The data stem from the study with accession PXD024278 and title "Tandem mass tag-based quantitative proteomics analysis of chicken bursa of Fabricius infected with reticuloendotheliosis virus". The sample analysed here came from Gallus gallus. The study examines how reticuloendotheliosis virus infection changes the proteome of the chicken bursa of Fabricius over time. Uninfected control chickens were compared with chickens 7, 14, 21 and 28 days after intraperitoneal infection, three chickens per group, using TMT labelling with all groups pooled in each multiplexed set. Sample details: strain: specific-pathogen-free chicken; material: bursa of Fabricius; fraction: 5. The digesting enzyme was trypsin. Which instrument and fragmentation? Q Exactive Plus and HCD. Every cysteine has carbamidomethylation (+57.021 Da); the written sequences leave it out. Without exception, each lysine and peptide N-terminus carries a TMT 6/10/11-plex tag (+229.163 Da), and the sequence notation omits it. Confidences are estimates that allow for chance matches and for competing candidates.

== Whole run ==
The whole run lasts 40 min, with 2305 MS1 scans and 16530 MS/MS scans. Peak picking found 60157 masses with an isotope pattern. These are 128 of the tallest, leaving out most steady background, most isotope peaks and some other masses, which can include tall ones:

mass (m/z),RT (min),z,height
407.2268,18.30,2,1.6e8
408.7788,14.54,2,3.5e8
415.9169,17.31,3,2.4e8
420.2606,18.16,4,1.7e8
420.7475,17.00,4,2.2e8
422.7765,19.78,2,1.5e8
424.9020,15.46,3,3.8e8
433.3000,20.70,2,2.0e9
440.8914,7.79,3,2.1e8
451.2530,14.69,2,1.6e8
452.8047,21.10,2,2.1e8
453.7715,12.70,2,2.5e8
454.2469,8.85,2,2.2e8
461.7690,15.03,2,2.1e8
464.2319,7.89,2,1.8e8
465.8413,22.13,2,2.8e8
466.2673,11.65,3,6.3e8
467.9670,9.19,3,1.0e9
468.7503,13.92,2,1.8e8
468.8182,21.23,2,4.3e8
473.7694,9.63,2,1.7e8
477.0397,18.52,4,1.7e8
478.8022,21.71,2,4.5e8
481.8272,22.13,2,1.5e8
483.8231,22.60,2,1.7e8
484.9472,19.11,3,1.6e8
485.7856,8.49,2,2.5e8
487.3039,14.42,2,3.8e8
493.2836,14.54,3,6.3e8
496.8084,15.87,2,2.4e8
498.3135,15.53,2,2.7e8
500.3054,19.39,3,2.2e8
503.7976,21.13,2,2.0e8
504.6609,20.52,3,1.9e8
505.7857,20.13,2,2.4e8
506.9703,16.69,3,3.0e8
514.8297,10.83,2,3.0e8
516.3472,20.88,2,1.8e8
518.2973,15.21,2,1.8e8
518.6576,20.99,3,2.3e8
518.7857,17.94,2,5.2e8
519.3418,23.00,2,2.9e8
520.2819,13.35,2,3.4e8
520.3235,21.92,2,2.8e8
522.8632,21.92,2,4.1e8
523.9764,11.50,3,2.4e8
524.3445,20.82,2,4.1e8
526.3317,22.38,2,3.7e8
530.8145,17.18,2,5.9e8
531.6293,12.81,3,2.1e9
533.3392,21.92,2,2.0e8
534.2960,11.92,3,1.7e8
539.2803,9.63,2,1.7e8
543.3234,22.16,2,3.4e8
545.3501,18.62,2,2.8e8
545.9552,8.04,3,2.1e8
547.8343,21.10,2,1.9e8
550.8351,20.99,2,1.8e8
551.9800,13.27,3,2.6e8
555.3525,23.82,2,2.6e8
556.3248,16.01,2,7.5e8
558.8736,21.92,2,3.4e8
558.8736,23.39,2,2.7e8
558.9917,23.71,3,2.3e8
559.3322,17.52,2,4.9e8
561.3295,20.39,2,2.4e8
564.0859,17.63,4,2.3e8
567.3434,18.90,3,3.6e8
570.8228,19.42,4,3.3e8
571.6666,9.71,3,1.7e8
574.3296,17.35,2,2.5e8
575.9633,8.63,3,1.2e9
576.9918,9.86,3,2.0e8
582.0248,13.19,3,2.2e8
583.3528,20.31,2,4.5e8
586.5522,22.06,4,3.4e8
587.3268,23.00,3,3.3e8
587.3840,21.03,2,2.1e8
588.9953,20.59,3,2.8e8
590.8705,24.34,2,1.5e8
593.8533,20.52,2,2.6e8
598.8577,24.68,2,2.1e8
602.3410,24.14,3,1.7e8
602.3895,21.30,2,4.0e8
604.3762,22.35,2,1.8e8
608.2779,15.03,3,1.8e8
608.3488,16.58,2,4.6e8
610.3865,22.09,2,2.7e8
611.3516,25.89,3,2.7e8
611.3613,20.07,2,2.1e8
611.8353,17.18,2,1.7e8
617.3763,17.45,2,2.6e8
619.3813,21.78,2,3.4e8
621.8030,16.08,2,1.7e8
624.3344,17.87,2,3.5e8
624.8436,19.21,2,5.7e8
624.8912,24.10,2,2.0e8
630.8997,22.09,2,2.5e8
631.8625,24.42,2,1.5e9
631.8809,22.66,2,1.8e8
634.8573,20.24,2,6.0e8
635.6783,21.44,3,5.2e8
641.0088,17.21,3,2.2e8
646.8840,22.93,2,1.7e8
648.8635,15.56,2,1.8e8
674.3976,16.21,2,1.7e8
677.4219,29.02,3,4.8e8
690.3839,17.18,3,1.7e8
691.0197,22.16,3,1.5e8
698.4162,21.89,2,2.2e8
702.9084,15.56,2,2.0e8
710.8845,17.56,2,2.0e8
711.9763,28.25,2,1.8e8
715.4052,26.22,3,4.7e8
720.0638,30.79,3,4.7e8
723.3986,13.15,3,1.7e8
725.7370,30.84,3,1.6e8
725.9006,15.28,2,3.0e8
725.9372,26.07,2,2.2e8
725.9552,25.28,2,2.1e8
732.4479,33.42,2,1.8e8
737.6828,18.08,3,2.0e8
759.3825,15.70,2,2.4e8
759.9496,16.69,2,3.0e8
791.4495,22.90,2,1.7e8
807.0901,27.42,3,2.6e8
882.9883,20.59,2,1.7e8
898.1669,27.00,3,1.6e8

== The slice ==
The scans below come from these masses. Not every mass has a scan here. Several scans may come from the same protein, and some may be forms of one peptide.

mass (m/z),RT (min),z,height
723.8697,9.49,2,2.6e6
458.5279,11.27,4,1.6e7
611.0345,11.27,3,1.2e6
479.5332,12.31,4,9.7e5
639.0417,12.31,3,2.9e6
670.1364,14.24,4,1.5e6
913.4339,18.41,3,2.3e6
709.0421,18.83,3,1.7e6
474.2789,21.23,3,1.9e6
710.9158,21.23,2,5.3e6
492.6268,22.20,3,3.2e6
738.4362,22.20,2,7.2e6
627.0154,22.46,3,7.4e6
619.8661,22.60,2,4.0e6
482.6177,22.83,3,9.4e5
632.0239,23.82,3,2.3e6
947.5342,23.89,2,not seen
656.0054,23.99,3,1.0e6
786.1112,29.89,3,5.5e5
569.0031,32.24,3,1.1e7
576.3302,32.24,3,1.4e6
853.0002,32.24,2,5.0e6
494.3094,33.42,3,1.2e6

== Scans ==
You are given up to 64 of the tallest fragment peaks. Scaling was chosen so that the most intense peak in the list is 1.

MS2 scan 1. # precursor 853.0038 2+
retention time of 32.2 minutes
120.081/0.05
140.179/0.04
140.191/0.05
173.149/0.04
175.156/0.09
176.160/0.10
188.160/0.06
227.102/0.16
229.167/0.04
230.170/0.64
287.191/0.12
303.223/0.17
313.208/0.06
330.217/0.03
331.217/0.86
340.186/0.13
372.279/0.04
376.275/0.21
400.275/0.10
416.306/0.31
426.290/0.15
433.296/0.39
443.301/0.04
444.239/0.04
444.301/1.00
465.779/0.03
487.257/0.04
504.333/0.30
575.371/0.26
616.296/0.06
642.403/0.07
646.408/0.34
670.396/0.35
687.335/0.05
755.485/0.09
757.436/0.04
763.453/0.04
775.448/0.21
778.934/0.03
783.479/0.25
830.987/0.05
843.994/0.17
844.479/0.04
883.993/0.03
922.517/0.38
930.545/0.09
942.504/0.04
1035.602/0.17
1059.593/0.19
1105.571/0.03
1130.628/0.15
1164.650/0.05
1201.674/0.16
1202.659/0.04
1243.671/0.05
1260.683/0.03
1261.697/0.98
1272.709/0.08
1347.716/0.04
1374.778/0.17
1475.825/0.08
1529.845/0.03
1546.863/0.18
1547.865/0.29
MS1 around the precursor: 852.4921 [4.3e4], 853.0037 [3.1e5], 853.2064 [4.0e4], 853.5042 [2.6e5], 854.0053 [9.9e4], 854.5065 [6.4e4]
Assigned peaks: {"120.081": "F immonium", "227.102": "internal-PE", "230.170": "intact tag", "303.223": "a1", "331.217": "b1", "340.186": "internal-LPE", "376.275": "y1", "416.306": "a2", "426.290": "b2-H2O", "433.296": "y2", "444.301": "b2", "487.257": "internal-PEIF", "504.333": "y3", "575.371": "y4", "616.296": "internal-PEIFE", "642.403": "a4", "646.408": "y5", "670.396": "b4", "687.335": "internal-PEIFEA", "755.485": "a5", "757.436": "y6-H2O", "775.448": "y6", "783.479": "b5", "843.994": "prec-H2O^2", "844.479": "prec-NH3^2", "922.517": "y7", "930.545": "b6", "1035.602": "y8", "1059.593": "b7", "1130.628": "b8", "1164.650": "y9", "1201.674": "b9", "1261.697": "y10", "1272.709": "b10", "1374.778": "y11"}
Potential peptides:
1. TLPEIFEAAAGK (firm)

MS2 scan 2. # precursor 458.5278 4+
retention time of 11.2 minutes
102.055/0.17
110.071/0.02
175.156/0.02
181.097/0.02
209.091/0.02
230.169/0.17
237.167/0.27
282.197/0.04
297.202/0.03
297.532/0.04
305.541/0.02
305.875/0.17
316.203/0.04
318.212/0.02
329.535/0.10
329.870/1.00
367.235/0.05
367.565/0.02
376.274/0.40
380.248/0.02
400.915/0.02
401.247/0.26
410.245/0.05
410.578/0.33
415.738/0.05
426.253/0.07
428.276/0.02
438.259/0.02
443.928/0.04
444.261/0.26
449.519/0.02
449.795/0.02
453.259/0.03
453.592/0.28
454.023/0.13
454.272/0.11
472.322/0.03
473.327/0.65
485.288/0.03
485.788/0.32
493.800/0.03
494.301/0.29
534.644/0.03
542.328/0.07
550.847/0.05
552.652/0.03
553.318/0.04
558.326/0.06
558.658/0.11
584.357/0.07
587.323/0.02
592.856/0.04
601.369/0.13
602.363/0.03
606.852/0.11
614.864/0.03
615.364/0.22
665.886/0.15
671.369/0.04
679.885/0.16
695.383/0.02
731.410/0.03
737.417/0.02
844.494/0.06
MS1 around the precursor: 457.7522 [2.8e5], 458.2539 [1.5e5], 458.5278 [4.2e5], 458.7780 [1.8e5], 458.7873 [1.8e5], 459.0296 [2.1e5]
Assigned peaks: {"102.055": "E immonium", "230.169": "intact tag", "237.167": "y2^2", "329.870": "b4^3", "367.565": "b5^3", "376.274": "y1", "410.578": "b6^3", "428.276": "b3-NH3^2", "453.592": "b7^3", "454.023": "prec-H2O^4", "454.272": "prec-NH3^4", "473.327": "y2", "485.788": "b4-NH3^2", "494.301": "b4^2", "542.328": "b5-NH3^2", "550.847": "b5^2", "584.357": "y3-H2O", "602.363": "y3", "606.852": "b6-NH3^2", "615.364": "b6^2", "671.369": "b7-NH3^2", "679.885": "b7^2", "731.410": "y4", "844.494": "y5"}
Potential peptides:
1. KREDIEEPK (firm)

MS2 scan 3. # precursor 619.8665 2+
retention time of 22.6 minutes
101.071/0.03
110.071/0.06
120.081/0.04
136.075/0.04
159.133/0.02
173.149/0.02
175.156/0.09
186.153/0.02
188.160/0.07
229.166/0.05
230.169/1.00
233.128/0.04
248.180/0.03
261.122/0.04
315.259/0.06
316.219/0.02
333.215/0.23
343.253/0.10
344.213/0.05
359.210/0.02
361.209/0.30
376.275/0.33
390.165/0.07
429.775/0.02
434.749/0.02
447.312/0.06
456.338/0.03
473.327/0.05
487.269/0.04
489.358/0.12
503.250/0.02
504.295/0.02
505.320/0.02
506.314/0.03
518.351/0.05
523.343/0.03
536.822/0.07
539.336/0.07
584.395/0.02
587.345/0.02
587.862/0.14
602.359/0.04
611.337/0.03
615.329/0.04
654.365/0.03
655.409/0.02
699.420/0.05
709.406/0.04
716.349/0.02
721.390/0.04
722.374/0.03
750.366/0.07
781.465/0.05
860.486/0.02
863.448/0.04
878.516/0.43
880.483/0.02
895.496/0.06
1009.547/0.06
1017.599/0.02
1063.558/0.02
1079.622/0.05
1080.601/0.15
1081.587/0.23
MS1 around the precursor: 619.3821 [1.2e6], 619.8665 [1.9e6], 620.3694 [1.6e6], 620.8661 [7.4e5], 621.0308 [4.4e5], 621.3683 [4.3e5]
Assigned peaks: nothing assigned
Potential peptides: no confident match

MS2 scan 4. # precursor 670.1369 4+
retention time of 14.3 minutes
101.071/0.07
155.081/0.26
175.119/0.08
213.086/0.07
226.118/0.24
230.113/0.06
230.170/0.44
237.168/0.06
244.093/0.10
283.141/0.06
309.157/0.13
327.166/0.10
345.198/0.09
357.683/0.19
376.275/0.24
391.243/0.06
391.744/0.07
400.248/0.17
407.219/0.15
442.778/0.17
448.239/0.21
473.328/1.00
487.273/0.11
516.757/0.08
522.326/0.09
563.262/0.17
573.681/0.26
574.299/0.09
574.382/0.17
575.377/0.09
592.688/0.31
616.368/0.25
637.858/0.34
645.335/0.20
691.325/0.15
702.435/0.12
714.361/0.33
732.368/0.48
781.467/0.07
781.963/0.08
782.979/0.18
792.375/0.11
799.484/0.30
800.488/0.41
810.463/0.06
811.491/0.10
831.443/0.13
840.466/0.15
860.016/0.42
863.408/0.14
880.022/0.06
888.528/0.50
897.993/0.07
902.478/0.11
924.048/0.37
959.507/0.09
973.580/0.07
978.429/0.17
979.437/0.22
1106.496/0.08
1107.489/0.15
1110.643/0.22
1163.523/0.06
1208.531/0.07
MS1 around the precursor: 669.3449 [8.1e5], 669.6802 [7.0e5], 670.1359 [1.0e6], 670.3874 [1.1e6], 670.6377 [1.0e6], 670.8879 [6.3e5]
Assigned peaks: {"155.081": "internal-GP", "175.119": "y1", "226.118": "internal-AGP", "230.113": "internal-AAS", "230.170": "intact tag", "283.141": "internal-AGPG", "309.157": "internal-GPGP", "345.198": "b1", "442.778": "y6^2", "487.273": "b3", "522.326": "y10^3", "573.681": "y12^3", "574.299": "b4", "592.688": "y13^3", "616.368": "y14^3", "645.335": "b5", "714.361": "b6-H2O", "732.368": "b6", "782.979": "y10^2", "811.491": "y11^2", "831.443": "b7", "860.016": "y12^2", "880.022": "y13-NH3^2", "888.528": "y13^2", "902.478": "b8", "924.048": "y14^2", "959.507": "b9", "973.580": "y15^2", "1110.643": "y8"}
Potential peptides:
1. DAASASVAGPGPKPEASPKPR (firm)

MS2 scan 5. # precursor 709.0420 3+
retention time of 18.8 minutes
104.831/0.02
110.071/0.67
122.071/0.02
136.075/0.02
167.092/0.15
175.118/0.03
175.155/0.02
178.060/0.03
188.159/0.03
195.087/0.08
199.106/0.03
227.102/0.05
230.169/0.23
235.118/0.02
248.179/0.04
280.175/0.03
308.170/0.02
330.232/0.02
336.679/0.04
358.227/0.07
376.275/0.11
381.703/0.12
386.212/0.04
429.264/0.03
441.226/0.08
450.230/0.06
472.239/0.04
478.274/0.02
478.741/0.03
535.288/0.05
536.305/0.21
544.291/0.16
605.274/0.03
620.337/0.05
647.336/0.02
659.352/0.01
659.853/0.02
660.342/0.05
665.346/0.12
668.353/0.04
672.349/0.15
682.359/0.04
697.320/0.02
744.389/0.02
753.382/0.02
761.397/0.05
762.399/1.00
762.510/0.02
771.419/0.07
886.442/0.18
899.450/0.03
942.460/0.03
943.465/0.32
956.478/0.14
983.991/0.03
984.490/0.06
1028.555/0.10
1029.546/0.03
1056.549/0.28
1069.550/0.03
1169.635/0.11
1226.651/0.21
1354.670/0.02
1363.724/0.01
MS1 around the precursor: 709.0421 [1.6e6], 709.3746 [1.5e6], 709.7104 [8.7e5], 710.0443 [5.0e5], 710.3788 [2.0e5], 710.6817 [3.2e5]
Assigned peaks: {"110.071": "H immonium", "167.092": "internal-GH-CO", "195.087": "internal-GH", "199.106": "internal-PE-CO", "227.102": "internal-PE", "230.169": "intact tag", "235.118": "internal-HP", "308.170": "internal-IGH", "330.232": "a1", "358.227": "b1", "376.275": "y1", "381.703": "y4^2", "429.264": "b2", "441.226": "y5-H2O^2", "450.230": "y5^2", "478.741": "y6^2", "535.288": "y7^2", "536.305": "y2", "544.291": "b3", "620.337": "y9^2", "647.336": "y3-H2O", "665.346": "y3", "672.349": "b4", "682.359": "b11^2", "744.389": "y4-H2O", "762.399": "y4", "771.419": "b5", "886.442": "b6", "899.450": "y5", "943.465": "b7", "956.478": "y6", "1028.555": "a8", "1056.549": "b8", "1169.635": "b9", "1226.651": "b10"}
Potential peptides:
1. QADQVDGLIGHPECK (firm)

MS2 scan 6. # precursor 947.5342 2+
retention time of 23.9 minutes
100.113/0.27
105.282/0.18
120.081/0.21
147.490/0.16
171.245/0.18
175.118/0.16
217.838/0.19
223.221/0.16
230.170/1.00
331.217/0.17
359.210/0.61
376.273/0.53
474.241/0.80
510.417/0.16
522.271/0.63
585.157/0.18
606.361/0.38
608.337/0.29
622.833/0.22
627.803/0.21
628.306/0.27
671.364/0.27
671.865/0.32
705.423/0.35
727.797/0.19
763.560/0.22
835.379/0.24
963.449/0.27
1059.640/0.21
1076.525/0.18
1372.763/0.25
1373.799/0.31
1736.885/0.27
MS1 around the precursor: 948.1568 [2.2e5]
Assigned peaks: {"331.217": "a1", "359.210": "b1", "376.273": "y1", "522.271": "b2", "606.361": "y3", "705.423": "y4", "835.379": "b5", "963.449": "b6", "1059.640": "y7", "1076.525": "b7", "1372.763": "y10"}
Potential peptides:
1. EYPSEQIIVTEK (firm)

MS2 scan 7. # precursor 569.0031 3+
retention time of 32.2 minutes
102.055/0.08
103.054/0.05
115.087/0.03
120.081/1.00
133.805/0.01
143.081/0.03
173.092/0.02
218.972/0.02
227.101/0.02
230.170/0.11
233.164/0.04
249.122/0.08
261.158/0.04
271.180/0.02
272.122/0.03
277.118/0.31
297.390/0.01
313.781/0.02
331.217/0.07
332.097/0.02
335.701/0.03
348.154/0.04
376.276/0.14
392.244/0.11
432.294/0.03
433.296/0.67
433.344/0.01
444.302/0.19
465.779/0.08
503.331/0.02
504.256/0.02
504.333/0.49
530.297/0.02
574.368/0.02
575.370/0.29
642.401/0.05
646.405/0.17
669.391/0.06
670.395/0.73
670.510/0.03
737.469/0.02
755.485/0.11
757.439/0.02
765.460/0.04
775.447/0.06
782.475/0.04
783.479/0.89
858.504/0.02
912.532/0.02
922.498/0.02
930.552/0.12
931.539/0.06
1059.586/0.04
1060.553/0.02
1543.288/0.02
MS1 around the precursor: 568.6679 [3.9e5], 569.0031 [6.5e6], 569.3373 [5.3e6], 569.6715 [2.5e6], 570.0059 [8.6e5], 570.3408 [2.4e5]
Same neutral mass as scan 1, in a different charge state and at about the same time. Recurring here: that scan's b6, b7, y1, y2, y3, y4, y5 and y6.
Assigned peaks: {"102.055": "E immonium", "115.087": "internal-AA-CO", "120.081": "F immonium", "143.081": "internal-AA", "227.101": "internal-PE", "230.170": "intact tag", "233.164": "internal-IF-CO", "249.122": "internal-FE-CO", "261.158": "internal-IF", "272.122": "internal-EAA", "277.118": "internal-FE", "331.217": "b1", "348.154": "internal-FEA", "376.276": "y1", "433.296": "y2", "444.302": "b2", "504.333": "y3", "575.370": "y4", "642.401": "a4", "646.405": "y5", "670.395": "b4", "755.485": "a5", "757.439": "y6-H2O", "775.447": "y6", "783.479": "b5", "912.532": "b6-H2O", "930.552": "b6", "1059.586": "b7"}
Potential peptides:
1. TLPEIFEAAAGK (firm)

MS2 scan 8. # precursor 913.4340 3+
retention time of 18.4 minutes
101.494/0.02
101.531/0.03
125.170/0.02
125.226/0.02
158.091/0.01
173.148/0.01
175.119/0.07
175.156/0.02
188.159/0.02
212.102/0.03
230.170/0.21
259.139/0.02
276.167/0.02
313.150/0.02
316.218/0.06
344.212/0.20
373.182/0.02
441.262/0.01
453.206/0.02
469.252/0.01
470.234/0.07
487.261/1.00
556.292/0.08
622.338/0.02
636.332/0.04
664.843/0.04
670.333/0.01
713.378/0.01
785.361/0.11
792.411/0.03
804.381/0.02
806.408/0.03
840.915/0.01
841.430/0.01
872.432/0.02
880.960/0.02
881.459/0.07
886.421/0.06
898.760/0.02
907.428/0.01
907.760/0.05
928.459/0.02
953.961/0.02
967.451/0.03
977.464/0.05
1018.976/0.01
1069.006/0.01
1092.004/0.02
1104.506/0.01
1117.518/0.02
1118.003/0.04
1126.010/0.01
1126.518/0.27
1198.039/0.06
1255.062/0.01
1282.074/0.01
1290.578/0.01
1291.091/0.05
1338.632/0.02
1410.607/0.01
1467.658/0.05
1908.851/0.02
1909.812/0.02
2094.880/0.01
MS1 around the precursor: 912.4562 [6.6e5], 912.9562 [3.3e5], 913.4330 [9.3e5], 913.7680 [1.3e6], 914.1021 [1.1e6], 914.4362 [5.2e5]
Assigned peaks: {"158.091": "y1-NH3", "175.119": "y1", "212.102": "internal-PN", "230.170": "intact tag", "259.139": "y2-NH3", "276.167": "y2", "313.150": "internal-PNT", "316.218": "a1", "344.212": "b1", "373.182": "y3-NH3", "441.262": "b2", "469.252": "y4-H2O", "470.234": "y4-NH3", "487.261": "y4", "556.292": "b3", "636.332": "b7^2", "664.843": "b8^2", "670.333": "b4", "713.378": "b9^2", "785.361": "b5", "804.381": "y7", "806.408": "b10^2", "886.421": "b11^2", "907.428": "prec-H2O^3", "907.760": "prec-NH3^3", "928.459": "internal-PDNDEK", "967.451": "y8", "977.464": "y14^2", "1069.006": "b14^2", "1092.004": "y16^2", "1117.518": "b15-H2O^2", "1118.003": "b15-NH3^2", "1126.518": "b15^2", "1198.039": "y18^2", "1410.607": "y11"}
Potential peptides:
1. NPDNDEKGPWCYTTDPNTR (firm)

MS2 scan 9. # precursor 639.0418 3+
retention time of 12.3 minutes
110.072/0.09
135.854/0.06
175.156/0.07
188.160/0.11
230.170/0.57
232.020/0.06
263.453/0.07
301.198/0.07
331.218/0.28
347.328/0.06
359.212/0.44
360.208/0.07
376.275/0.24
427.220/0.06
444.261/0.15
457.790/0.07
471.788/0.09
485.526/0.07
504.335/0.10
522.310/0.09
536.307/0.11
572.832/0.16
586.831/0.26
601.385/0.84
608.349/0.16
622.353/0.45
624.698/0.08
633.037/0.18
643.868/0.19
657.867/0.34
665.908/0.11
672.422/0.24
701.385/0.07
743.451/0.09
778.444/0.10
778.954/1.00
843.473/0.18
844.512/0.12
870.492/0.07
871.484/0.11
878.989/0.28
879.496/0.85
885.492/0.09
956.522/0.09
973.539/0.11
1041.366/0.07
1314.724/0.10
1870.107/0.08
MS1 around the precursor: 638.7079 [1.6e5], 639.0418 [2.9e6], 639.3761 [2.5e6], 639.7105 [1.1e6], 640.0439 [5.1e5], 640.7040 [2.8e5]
Assigned peaks: {"230.170": "intact tag", "301.198": "y3^2", "331.218": "a1", "359.212": "b1", "376.275": "y1", "471.788": "b4^2", "504.335": "y2", "536.307": "b5^2", "586.831": "b6^2", "601.385": "y3", "622.353": "b7^2", "633.037": "prec-H2O^3", "657.867": "b8^2", "665.908": "y8^2", "672.422": "y4", "743.451": "y5", "778.954": "y10^2", "844.512": "y6", "885.492": "internal-PEKETA", "956.522": "y7-NH3", "973.539": "y7", "1314.724": "b8"}
Potential peptides:
1. EPEKETAAPQK (firm)

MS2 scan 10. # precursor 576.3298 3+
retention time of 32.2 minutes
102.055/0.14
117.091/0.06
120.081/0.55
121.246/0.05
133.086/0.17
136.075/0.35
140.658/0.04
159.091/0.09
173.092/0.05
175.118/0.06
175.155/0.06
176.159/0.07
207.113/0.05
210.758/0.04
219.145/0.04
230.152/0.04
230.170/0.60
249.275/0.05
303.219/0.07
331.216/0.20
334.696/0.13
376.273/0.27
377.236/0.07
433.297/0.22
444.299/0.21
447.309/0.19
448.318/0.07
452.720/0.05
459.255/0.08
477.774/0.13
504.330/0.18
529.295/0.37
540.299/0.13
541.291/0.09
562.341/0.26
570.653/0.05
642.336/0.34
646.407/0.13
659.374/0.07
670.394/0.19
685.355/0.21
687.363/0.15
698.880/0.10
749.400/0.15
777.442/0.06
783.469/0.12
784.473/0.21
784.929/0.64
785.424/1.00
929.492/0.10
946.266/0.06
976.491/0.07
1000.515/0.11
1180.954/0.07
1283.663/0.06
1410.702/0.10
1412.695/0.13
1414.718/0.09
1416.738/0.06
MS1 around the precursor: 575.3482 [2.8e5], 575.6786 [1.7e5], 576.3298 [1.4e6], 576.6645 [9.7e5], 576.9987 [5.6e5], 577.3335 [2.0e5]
Compared with scan 1, the neutral mass is about 21.97 Da heavier. Shared peaks include that scan's b1, b2, b4, b5, y1, y2, y3 and y5. Moved by the same mass: scan 1's y10 to 1283.663.
Assigned peaks: {"102.055": "E immonium", "120.081": "F immonium", "230.170": "intact tag", "303.219": "a1", "331.216": "b1", "376.273": "y1", "433.297": "y2", "444.299": "b2", "504.330": "y3", "529.295": "y8^2", "570.653": "prec-NH3^3", "642.336": "y10^2", "646.407": "y5", "670.394": "b4", "698.880": "y11^2", "783.469": "b5", "1283.663": "y10"}
Potential peptides:
1. TLPEIFEAAAGK plus a sodium ion in place of a proton (+21.982 Da), site not determined (good)

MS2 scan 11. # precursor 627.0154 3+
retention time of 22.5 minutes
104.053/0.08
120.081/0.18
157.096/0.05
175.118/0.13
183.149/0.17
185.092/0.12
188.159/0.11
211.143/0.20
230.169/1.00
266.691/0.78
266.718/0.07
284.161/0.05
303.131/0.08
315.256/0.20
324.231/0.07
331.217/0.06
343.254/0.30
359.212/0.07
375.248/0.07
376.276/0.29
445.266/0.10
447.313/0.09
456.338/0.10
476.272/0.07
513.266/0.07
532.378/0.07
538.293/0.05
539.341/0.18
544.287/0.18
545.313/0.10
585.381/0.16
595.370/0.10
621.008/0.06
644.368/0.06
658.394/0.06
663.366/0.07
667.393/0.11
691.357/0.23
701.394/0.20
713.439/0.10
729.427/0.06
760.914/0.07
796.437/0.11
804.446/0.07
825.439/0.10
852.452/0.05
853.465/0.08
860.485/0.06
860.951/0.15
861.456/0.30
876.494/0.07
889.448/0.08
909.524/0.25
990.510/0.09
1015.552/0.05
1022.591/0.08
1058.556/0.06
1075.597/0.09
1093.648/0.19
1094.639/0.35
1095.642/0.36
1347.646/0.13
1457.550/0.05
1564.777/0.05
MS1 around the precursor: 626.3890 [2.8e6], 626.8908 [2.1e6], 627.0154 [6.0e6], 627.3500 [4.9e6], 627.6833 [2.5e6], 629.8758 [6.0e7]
Assigned peaks: {"120.081": "F immonium", "175.118": "y1", "230.169": "intact tag", "266.691": "y2^2", "331.217": "a1", "359.212": "b1", "445.266": "y5^2", "532.378": "y2", "538.293": "y7^2", "544.287": "b3", "621.008": "prec-H2O^3", "663.366": "a4", "691.357": "b4", "760.914": "y11^2", "804.446": "b5", "861.456": "b6", "990.510": "b7", "1058.556": "y7-NH3", "1075.597": "y7", "1347.646": "b10"}
Potential peptides:
1. EANFIGEELDKR (firm)

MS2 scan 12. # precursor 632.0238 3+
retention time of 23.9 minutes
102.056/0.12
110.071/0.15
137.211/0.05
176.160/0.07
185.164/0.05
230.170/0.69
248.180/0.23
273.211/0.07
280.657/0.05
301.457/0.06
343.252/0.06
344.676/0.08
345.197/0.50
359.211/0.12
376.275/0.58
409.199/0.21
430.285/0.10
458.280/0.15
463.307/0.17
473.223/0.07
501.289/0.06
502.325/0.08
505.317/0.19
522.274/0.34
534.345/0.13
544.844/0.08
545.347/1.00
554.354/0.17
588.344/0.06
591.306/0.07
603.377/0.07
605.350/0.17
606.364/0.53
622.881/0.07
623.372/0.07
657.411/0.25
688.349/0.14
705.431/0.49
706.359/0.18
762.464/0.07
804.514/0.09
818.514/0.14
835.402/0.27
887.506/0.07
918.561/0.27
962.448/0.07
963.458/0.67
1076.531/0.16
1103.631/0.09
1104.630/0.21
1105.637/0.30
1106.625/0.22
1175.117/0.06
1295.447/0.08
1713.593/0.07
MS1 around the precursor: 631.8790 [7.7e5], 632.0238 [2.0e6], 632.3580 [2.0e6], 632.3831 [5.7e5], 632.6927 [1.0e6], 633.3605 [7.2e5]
Same neutral mass as scan 6, at another charge and at about the same time. Recurring here: that scan's b1, b2, b6, b7, y1, y3 and y4.
Assigned peaks: {"102.056": "E immonium", "230.170": "intact tag", "359.211": "b1", "376.275": "y1", "505.317": "y2", "522.274": "b2", "606.364": "y3", "688.349": "b4-H2O", "705.431": "y4", "706.359": "b4", "818.514": "y5", "835.402": "b5", "963.458": "b6", "1076.531": "b7"}
Potential peptides:
1. EYPSEQIIVTEK (firm)

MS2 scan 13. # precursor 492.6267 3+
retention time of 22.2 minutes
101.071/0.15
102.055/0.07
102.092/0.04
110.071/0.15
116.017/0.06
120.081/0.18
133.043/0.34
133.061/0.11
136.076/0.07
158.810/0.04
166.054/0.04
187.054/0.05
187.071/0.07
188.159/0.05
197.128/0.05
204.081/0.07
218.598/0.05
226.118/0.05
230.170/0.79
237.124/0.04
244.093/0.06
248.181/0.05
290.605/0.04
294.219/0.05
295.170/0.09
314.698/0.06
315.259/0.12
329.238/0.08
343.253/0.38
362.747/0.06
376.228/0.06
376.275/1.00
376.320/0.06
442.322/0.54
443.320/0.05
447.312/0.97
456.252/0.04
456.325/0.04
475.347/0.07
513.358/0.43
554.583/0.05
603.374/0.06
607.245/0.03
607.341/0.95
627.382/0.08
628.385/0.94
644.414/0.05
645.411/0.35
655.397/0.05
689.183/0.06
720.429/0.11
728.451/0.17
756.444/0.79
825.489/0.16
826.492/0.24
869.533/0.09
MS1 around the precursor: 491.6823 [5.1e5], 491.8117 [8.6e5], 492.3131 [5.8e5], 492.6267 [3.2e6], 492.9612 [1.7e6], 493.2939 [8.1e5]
Assigned peaks: {"101.071": "Q immonium", "133.043": "C(cam) immonium", "187.071": "internal-AD", "230.170": "intact tag", "244.093": "internal-DQ", "315.259": "a1", "343.253": "b1", "376.275": "y1", "442.322": "b2", "447.312": "y2", "513.358": "b3", "607.341": "y3", "628.385": "b4", "720.429": "y4", "728.451": "a5", "756.444": "b5", "869.533": "b6"}
Potential peptides:
1. IVADQLCAK (firm)

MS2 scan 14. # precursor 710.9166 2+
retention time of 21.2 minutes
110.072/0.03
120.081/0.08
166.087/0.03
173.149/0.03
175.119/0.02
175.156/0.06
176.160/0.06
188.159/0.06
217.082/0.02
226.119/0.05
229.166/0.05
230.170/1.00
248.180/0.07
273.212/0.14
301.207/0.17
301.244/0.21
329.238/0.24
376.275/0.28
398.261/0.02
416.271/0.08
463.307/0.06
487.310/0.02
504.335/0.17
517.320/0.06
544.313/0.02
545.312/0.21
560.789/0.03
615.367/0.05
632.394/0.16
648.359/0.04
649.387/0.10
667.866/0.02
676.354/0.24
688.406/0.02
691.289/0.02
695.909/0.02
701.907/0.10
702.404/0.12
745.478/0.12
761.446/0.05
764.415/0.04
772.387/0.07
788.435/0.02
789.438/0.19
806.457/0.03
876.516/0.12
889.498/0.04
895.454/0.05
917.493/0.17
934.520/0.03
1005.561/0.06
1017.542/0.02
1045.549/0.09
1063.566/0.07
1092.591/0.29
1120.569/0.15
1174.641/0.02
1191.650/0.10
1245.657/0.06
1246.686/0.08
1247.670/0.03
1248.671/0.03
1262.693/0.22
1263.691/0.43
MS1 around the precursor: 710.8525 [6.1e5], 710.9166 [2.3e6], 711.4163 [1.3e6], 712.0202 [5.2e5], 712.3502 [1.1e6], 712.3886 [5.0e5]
Assigned peaks: {"217.082": "internal-SE", "230.170": "intact tag", "301.244": "a1", "329.238": "b1", "376.275": "y1", "398.261": "b2-H2O", "416.271": "b2", "487.310": "y2-NH3", "504.335": "y2", "517.320": "a3", "545.312": "b3", "615.367": "y3-NH3", "632.394": "y3", "648.359": "a4", "676.354": "b4", "701.907": "prec-H2O^2", "702.404": "prec-NH3^2", "745.478": "y4", "761.446": "a5", "789.438": "b5", "876.516": "y5", "889.498": "a6", "917.493": "b6", "1005.561": "y6", "1045.549": "b7", "1092.591": "y7"}
Potential peptides:
1. VSEMLQQK (firm)

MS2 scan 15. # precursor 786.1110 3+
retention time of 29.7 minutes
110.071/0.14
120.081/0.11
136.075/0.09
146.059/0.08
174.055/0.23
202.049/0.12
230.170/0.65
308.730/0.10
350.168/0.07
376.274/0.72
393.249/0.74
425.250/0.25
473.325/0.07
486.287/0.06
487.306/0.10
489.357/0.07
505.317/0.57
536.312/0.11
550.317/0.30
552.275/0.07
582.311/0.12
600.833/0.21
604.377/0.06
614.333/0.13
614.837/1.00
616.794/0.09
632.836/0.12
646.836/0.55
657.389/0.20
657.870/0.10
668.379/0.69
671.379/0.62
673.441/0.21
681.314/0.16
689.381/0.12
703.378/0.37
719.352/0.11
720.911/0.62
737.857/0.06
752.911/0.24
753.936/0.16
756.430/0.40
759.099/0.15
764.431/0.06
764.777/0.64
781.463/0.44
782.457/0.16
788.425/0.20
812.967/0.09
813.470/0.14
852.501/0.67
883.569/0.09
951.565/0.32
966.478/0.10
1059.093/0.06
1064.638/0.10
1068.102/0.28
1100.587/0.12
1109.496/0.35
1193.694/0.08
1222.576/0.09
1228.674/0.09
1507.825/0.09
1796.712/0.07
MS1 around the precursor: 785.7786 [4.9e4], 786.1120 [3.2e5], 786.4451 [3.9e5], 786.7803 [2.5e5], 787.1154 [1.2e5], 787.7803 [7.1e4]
Assigned peaks: {"136.075": "Y immonium", "230.170": "intact tag", "376.274": "y1", "425.250": "b3^2", "487.306": "y2-H2O", "505.317": "y2", "582.311": "b5^2", "646.836": "b6^2", "668.379": "y3", "703.378": "b7^2", "752.911": "b8^2", "764.431": "y4-NH3", "764.777": "prec-CH4SO^3", "781.463": "y4", "788.425": "b9^2", "852.501": "y5", "951.565": "y6", "1064.638": "y7", "1193.694": "y8", "1228.674": "b6-CH4SO", "1507.825": "y10"}
Potential peptides:
1. M[+15.9949]KDWQEIVALYEK (firm)

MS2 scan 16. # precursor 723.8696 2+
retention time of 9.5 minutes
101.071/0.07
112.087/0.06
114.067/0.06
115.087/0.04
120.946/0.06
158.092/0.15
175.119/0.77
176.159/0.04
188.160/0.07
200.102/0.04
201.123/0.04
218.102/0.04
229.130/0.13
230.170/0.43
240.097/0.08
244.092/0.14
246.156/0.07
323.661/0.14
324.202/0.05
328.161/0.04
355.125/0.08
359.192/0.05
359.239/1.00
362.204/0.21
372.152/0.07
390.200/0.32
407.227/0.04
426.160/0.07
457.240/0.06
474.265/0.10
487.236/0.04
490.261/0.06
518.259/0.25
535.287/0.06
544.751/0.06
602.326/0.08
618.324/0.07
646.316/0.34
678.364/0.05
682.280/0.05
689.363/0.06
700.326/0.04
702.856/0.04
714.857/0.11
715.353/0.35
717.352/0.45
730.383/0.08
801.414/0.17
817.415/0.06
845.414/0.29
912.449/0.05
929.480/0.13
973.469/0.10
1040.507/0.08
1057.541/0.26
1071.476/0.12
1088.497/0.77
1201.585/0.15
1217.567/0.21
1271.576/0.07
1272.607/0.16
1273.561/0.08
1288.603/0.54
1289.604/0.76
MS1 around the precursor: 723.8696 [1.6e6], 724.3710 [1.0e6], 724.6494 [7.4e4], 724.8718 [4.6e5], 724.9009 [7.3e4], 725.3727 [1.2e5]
Assigned peaks: {"101.071": "Q immonium", "112.087": "R-NH3 immonium", "158.092": "y1-NH3", "175.119": "y1", "200.102": "internal-QA", "229.130": "y2-NH3", "230.170": "intact tag", "244.092": "internal-QD", "246.156": "y2", "328.161": "internal-QQA", "359.239": "y3", "362.204": "a1", "372.152": "internal-QQD", "390.200": "b1", "457.240": "y4-NH3", "474.265": "y4", "490.261": "a2", "518.259": "b2", "602.326": "y5", "618.324": "a3", "646.316": "b3", "689.363": "a4", "700.326": "b4-NH3", "714.857": "prec-H2O^2", "715.353": "prec-NH3^2", "717.352": "b4", "730.383": "y6", "801.414": "y7", "817.415": "a5", "845.414": "b5", "912.449": "y8-NH3", "929.480": "y8", "973.469": "b6", "1040.507": "y9-NH3", "1057.541": "y9", "1071.476": "b7-NH3", "1088.497": "b7", "1201.585": "b8", "1272.607": "b9"}
Potential peptides:
1. CQQAQQDLAR (firm)

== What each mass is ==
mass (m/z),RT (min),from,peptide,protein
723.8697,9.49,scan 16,CQQAQQDLAR,CDK5RAP3
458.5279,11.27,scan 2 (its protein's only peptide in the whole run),KREDIEEPK,CASP8 (rests on one peptide)
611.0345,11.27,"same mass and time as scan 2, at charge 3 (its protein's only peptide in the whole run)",KREDIEEPK,CASP8 (rests on one peptide)
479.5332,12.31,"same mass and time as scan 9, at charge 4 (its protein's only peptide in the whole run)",EPEKETAAPQK,CCDC137 (rests on one peptide)
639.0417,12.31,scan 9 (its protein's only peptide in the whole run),EPEKETAAPQK,CCDC137 (rests on one peptide)
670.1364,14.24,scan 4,DAASASVAGPGPKPEASPKPR,IST1
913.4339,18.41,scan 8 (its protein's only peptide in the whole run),NPDNDEKGPWCYTTDPNTR,PLG (rests on one peptide)
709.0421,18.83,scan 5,QADQVDGLIGHPECK,ATP11C
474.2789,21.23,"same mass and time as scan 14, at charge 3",VSEMLQQK,CDK5RAP3
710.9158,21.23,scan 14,VSEMLQQK,CDK5RAP3
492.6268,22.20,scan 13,IVADQLCAK,IST1
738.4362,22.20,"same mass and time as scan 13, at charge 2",IVADQLCAK,IST1
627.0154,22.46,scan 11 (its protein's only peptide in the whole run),EANFIGEELDKR,KIF13B (rests on one peptide)
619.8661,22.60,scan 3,no label,-
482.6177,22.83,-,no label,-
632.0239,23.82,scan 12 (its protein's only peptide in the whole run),EYPSEQIIVTEK,DDA1 (rests on one peptide)
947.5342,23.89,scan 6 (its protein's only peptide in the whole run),EYPSEQIIVTEK,DDA1 (rests on one peptide)
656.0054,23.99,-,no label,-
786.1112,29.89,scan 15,M[+15.9949]KDWQEIVALYEK,CDK5RAP3
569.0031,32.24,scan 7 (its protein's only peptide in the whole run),TLPEIFEAAAGK,SGTA (rests on one peptide)
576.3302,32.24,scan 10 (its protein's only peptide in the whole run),"TLPEIFEAAAGK and a sodium ion in place of a proton (+21.982 Da), position not fixed by the fragments",SGTA (rests on one peptide)
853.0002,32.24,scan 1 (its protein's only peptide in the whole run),TLPEIFEAAAGK,SGTA (rests on one peptide)
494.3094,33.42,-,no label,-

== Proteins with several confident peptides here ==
- Scans 4 and 13: 2 peptides of IST1 homolog (IST1, A0A8V0XXX2). These scans cover residues 119-127 and 280-300 of its 353 residues.
- Scans 14, 15 and 16: 3 peptides of CDK5 regulatory subunit associated protein 3 (CDK5RAP3, A0A8V0ZNV5). These scans cover residues 223-235, 265-274 and 563-570 of its 636 residues.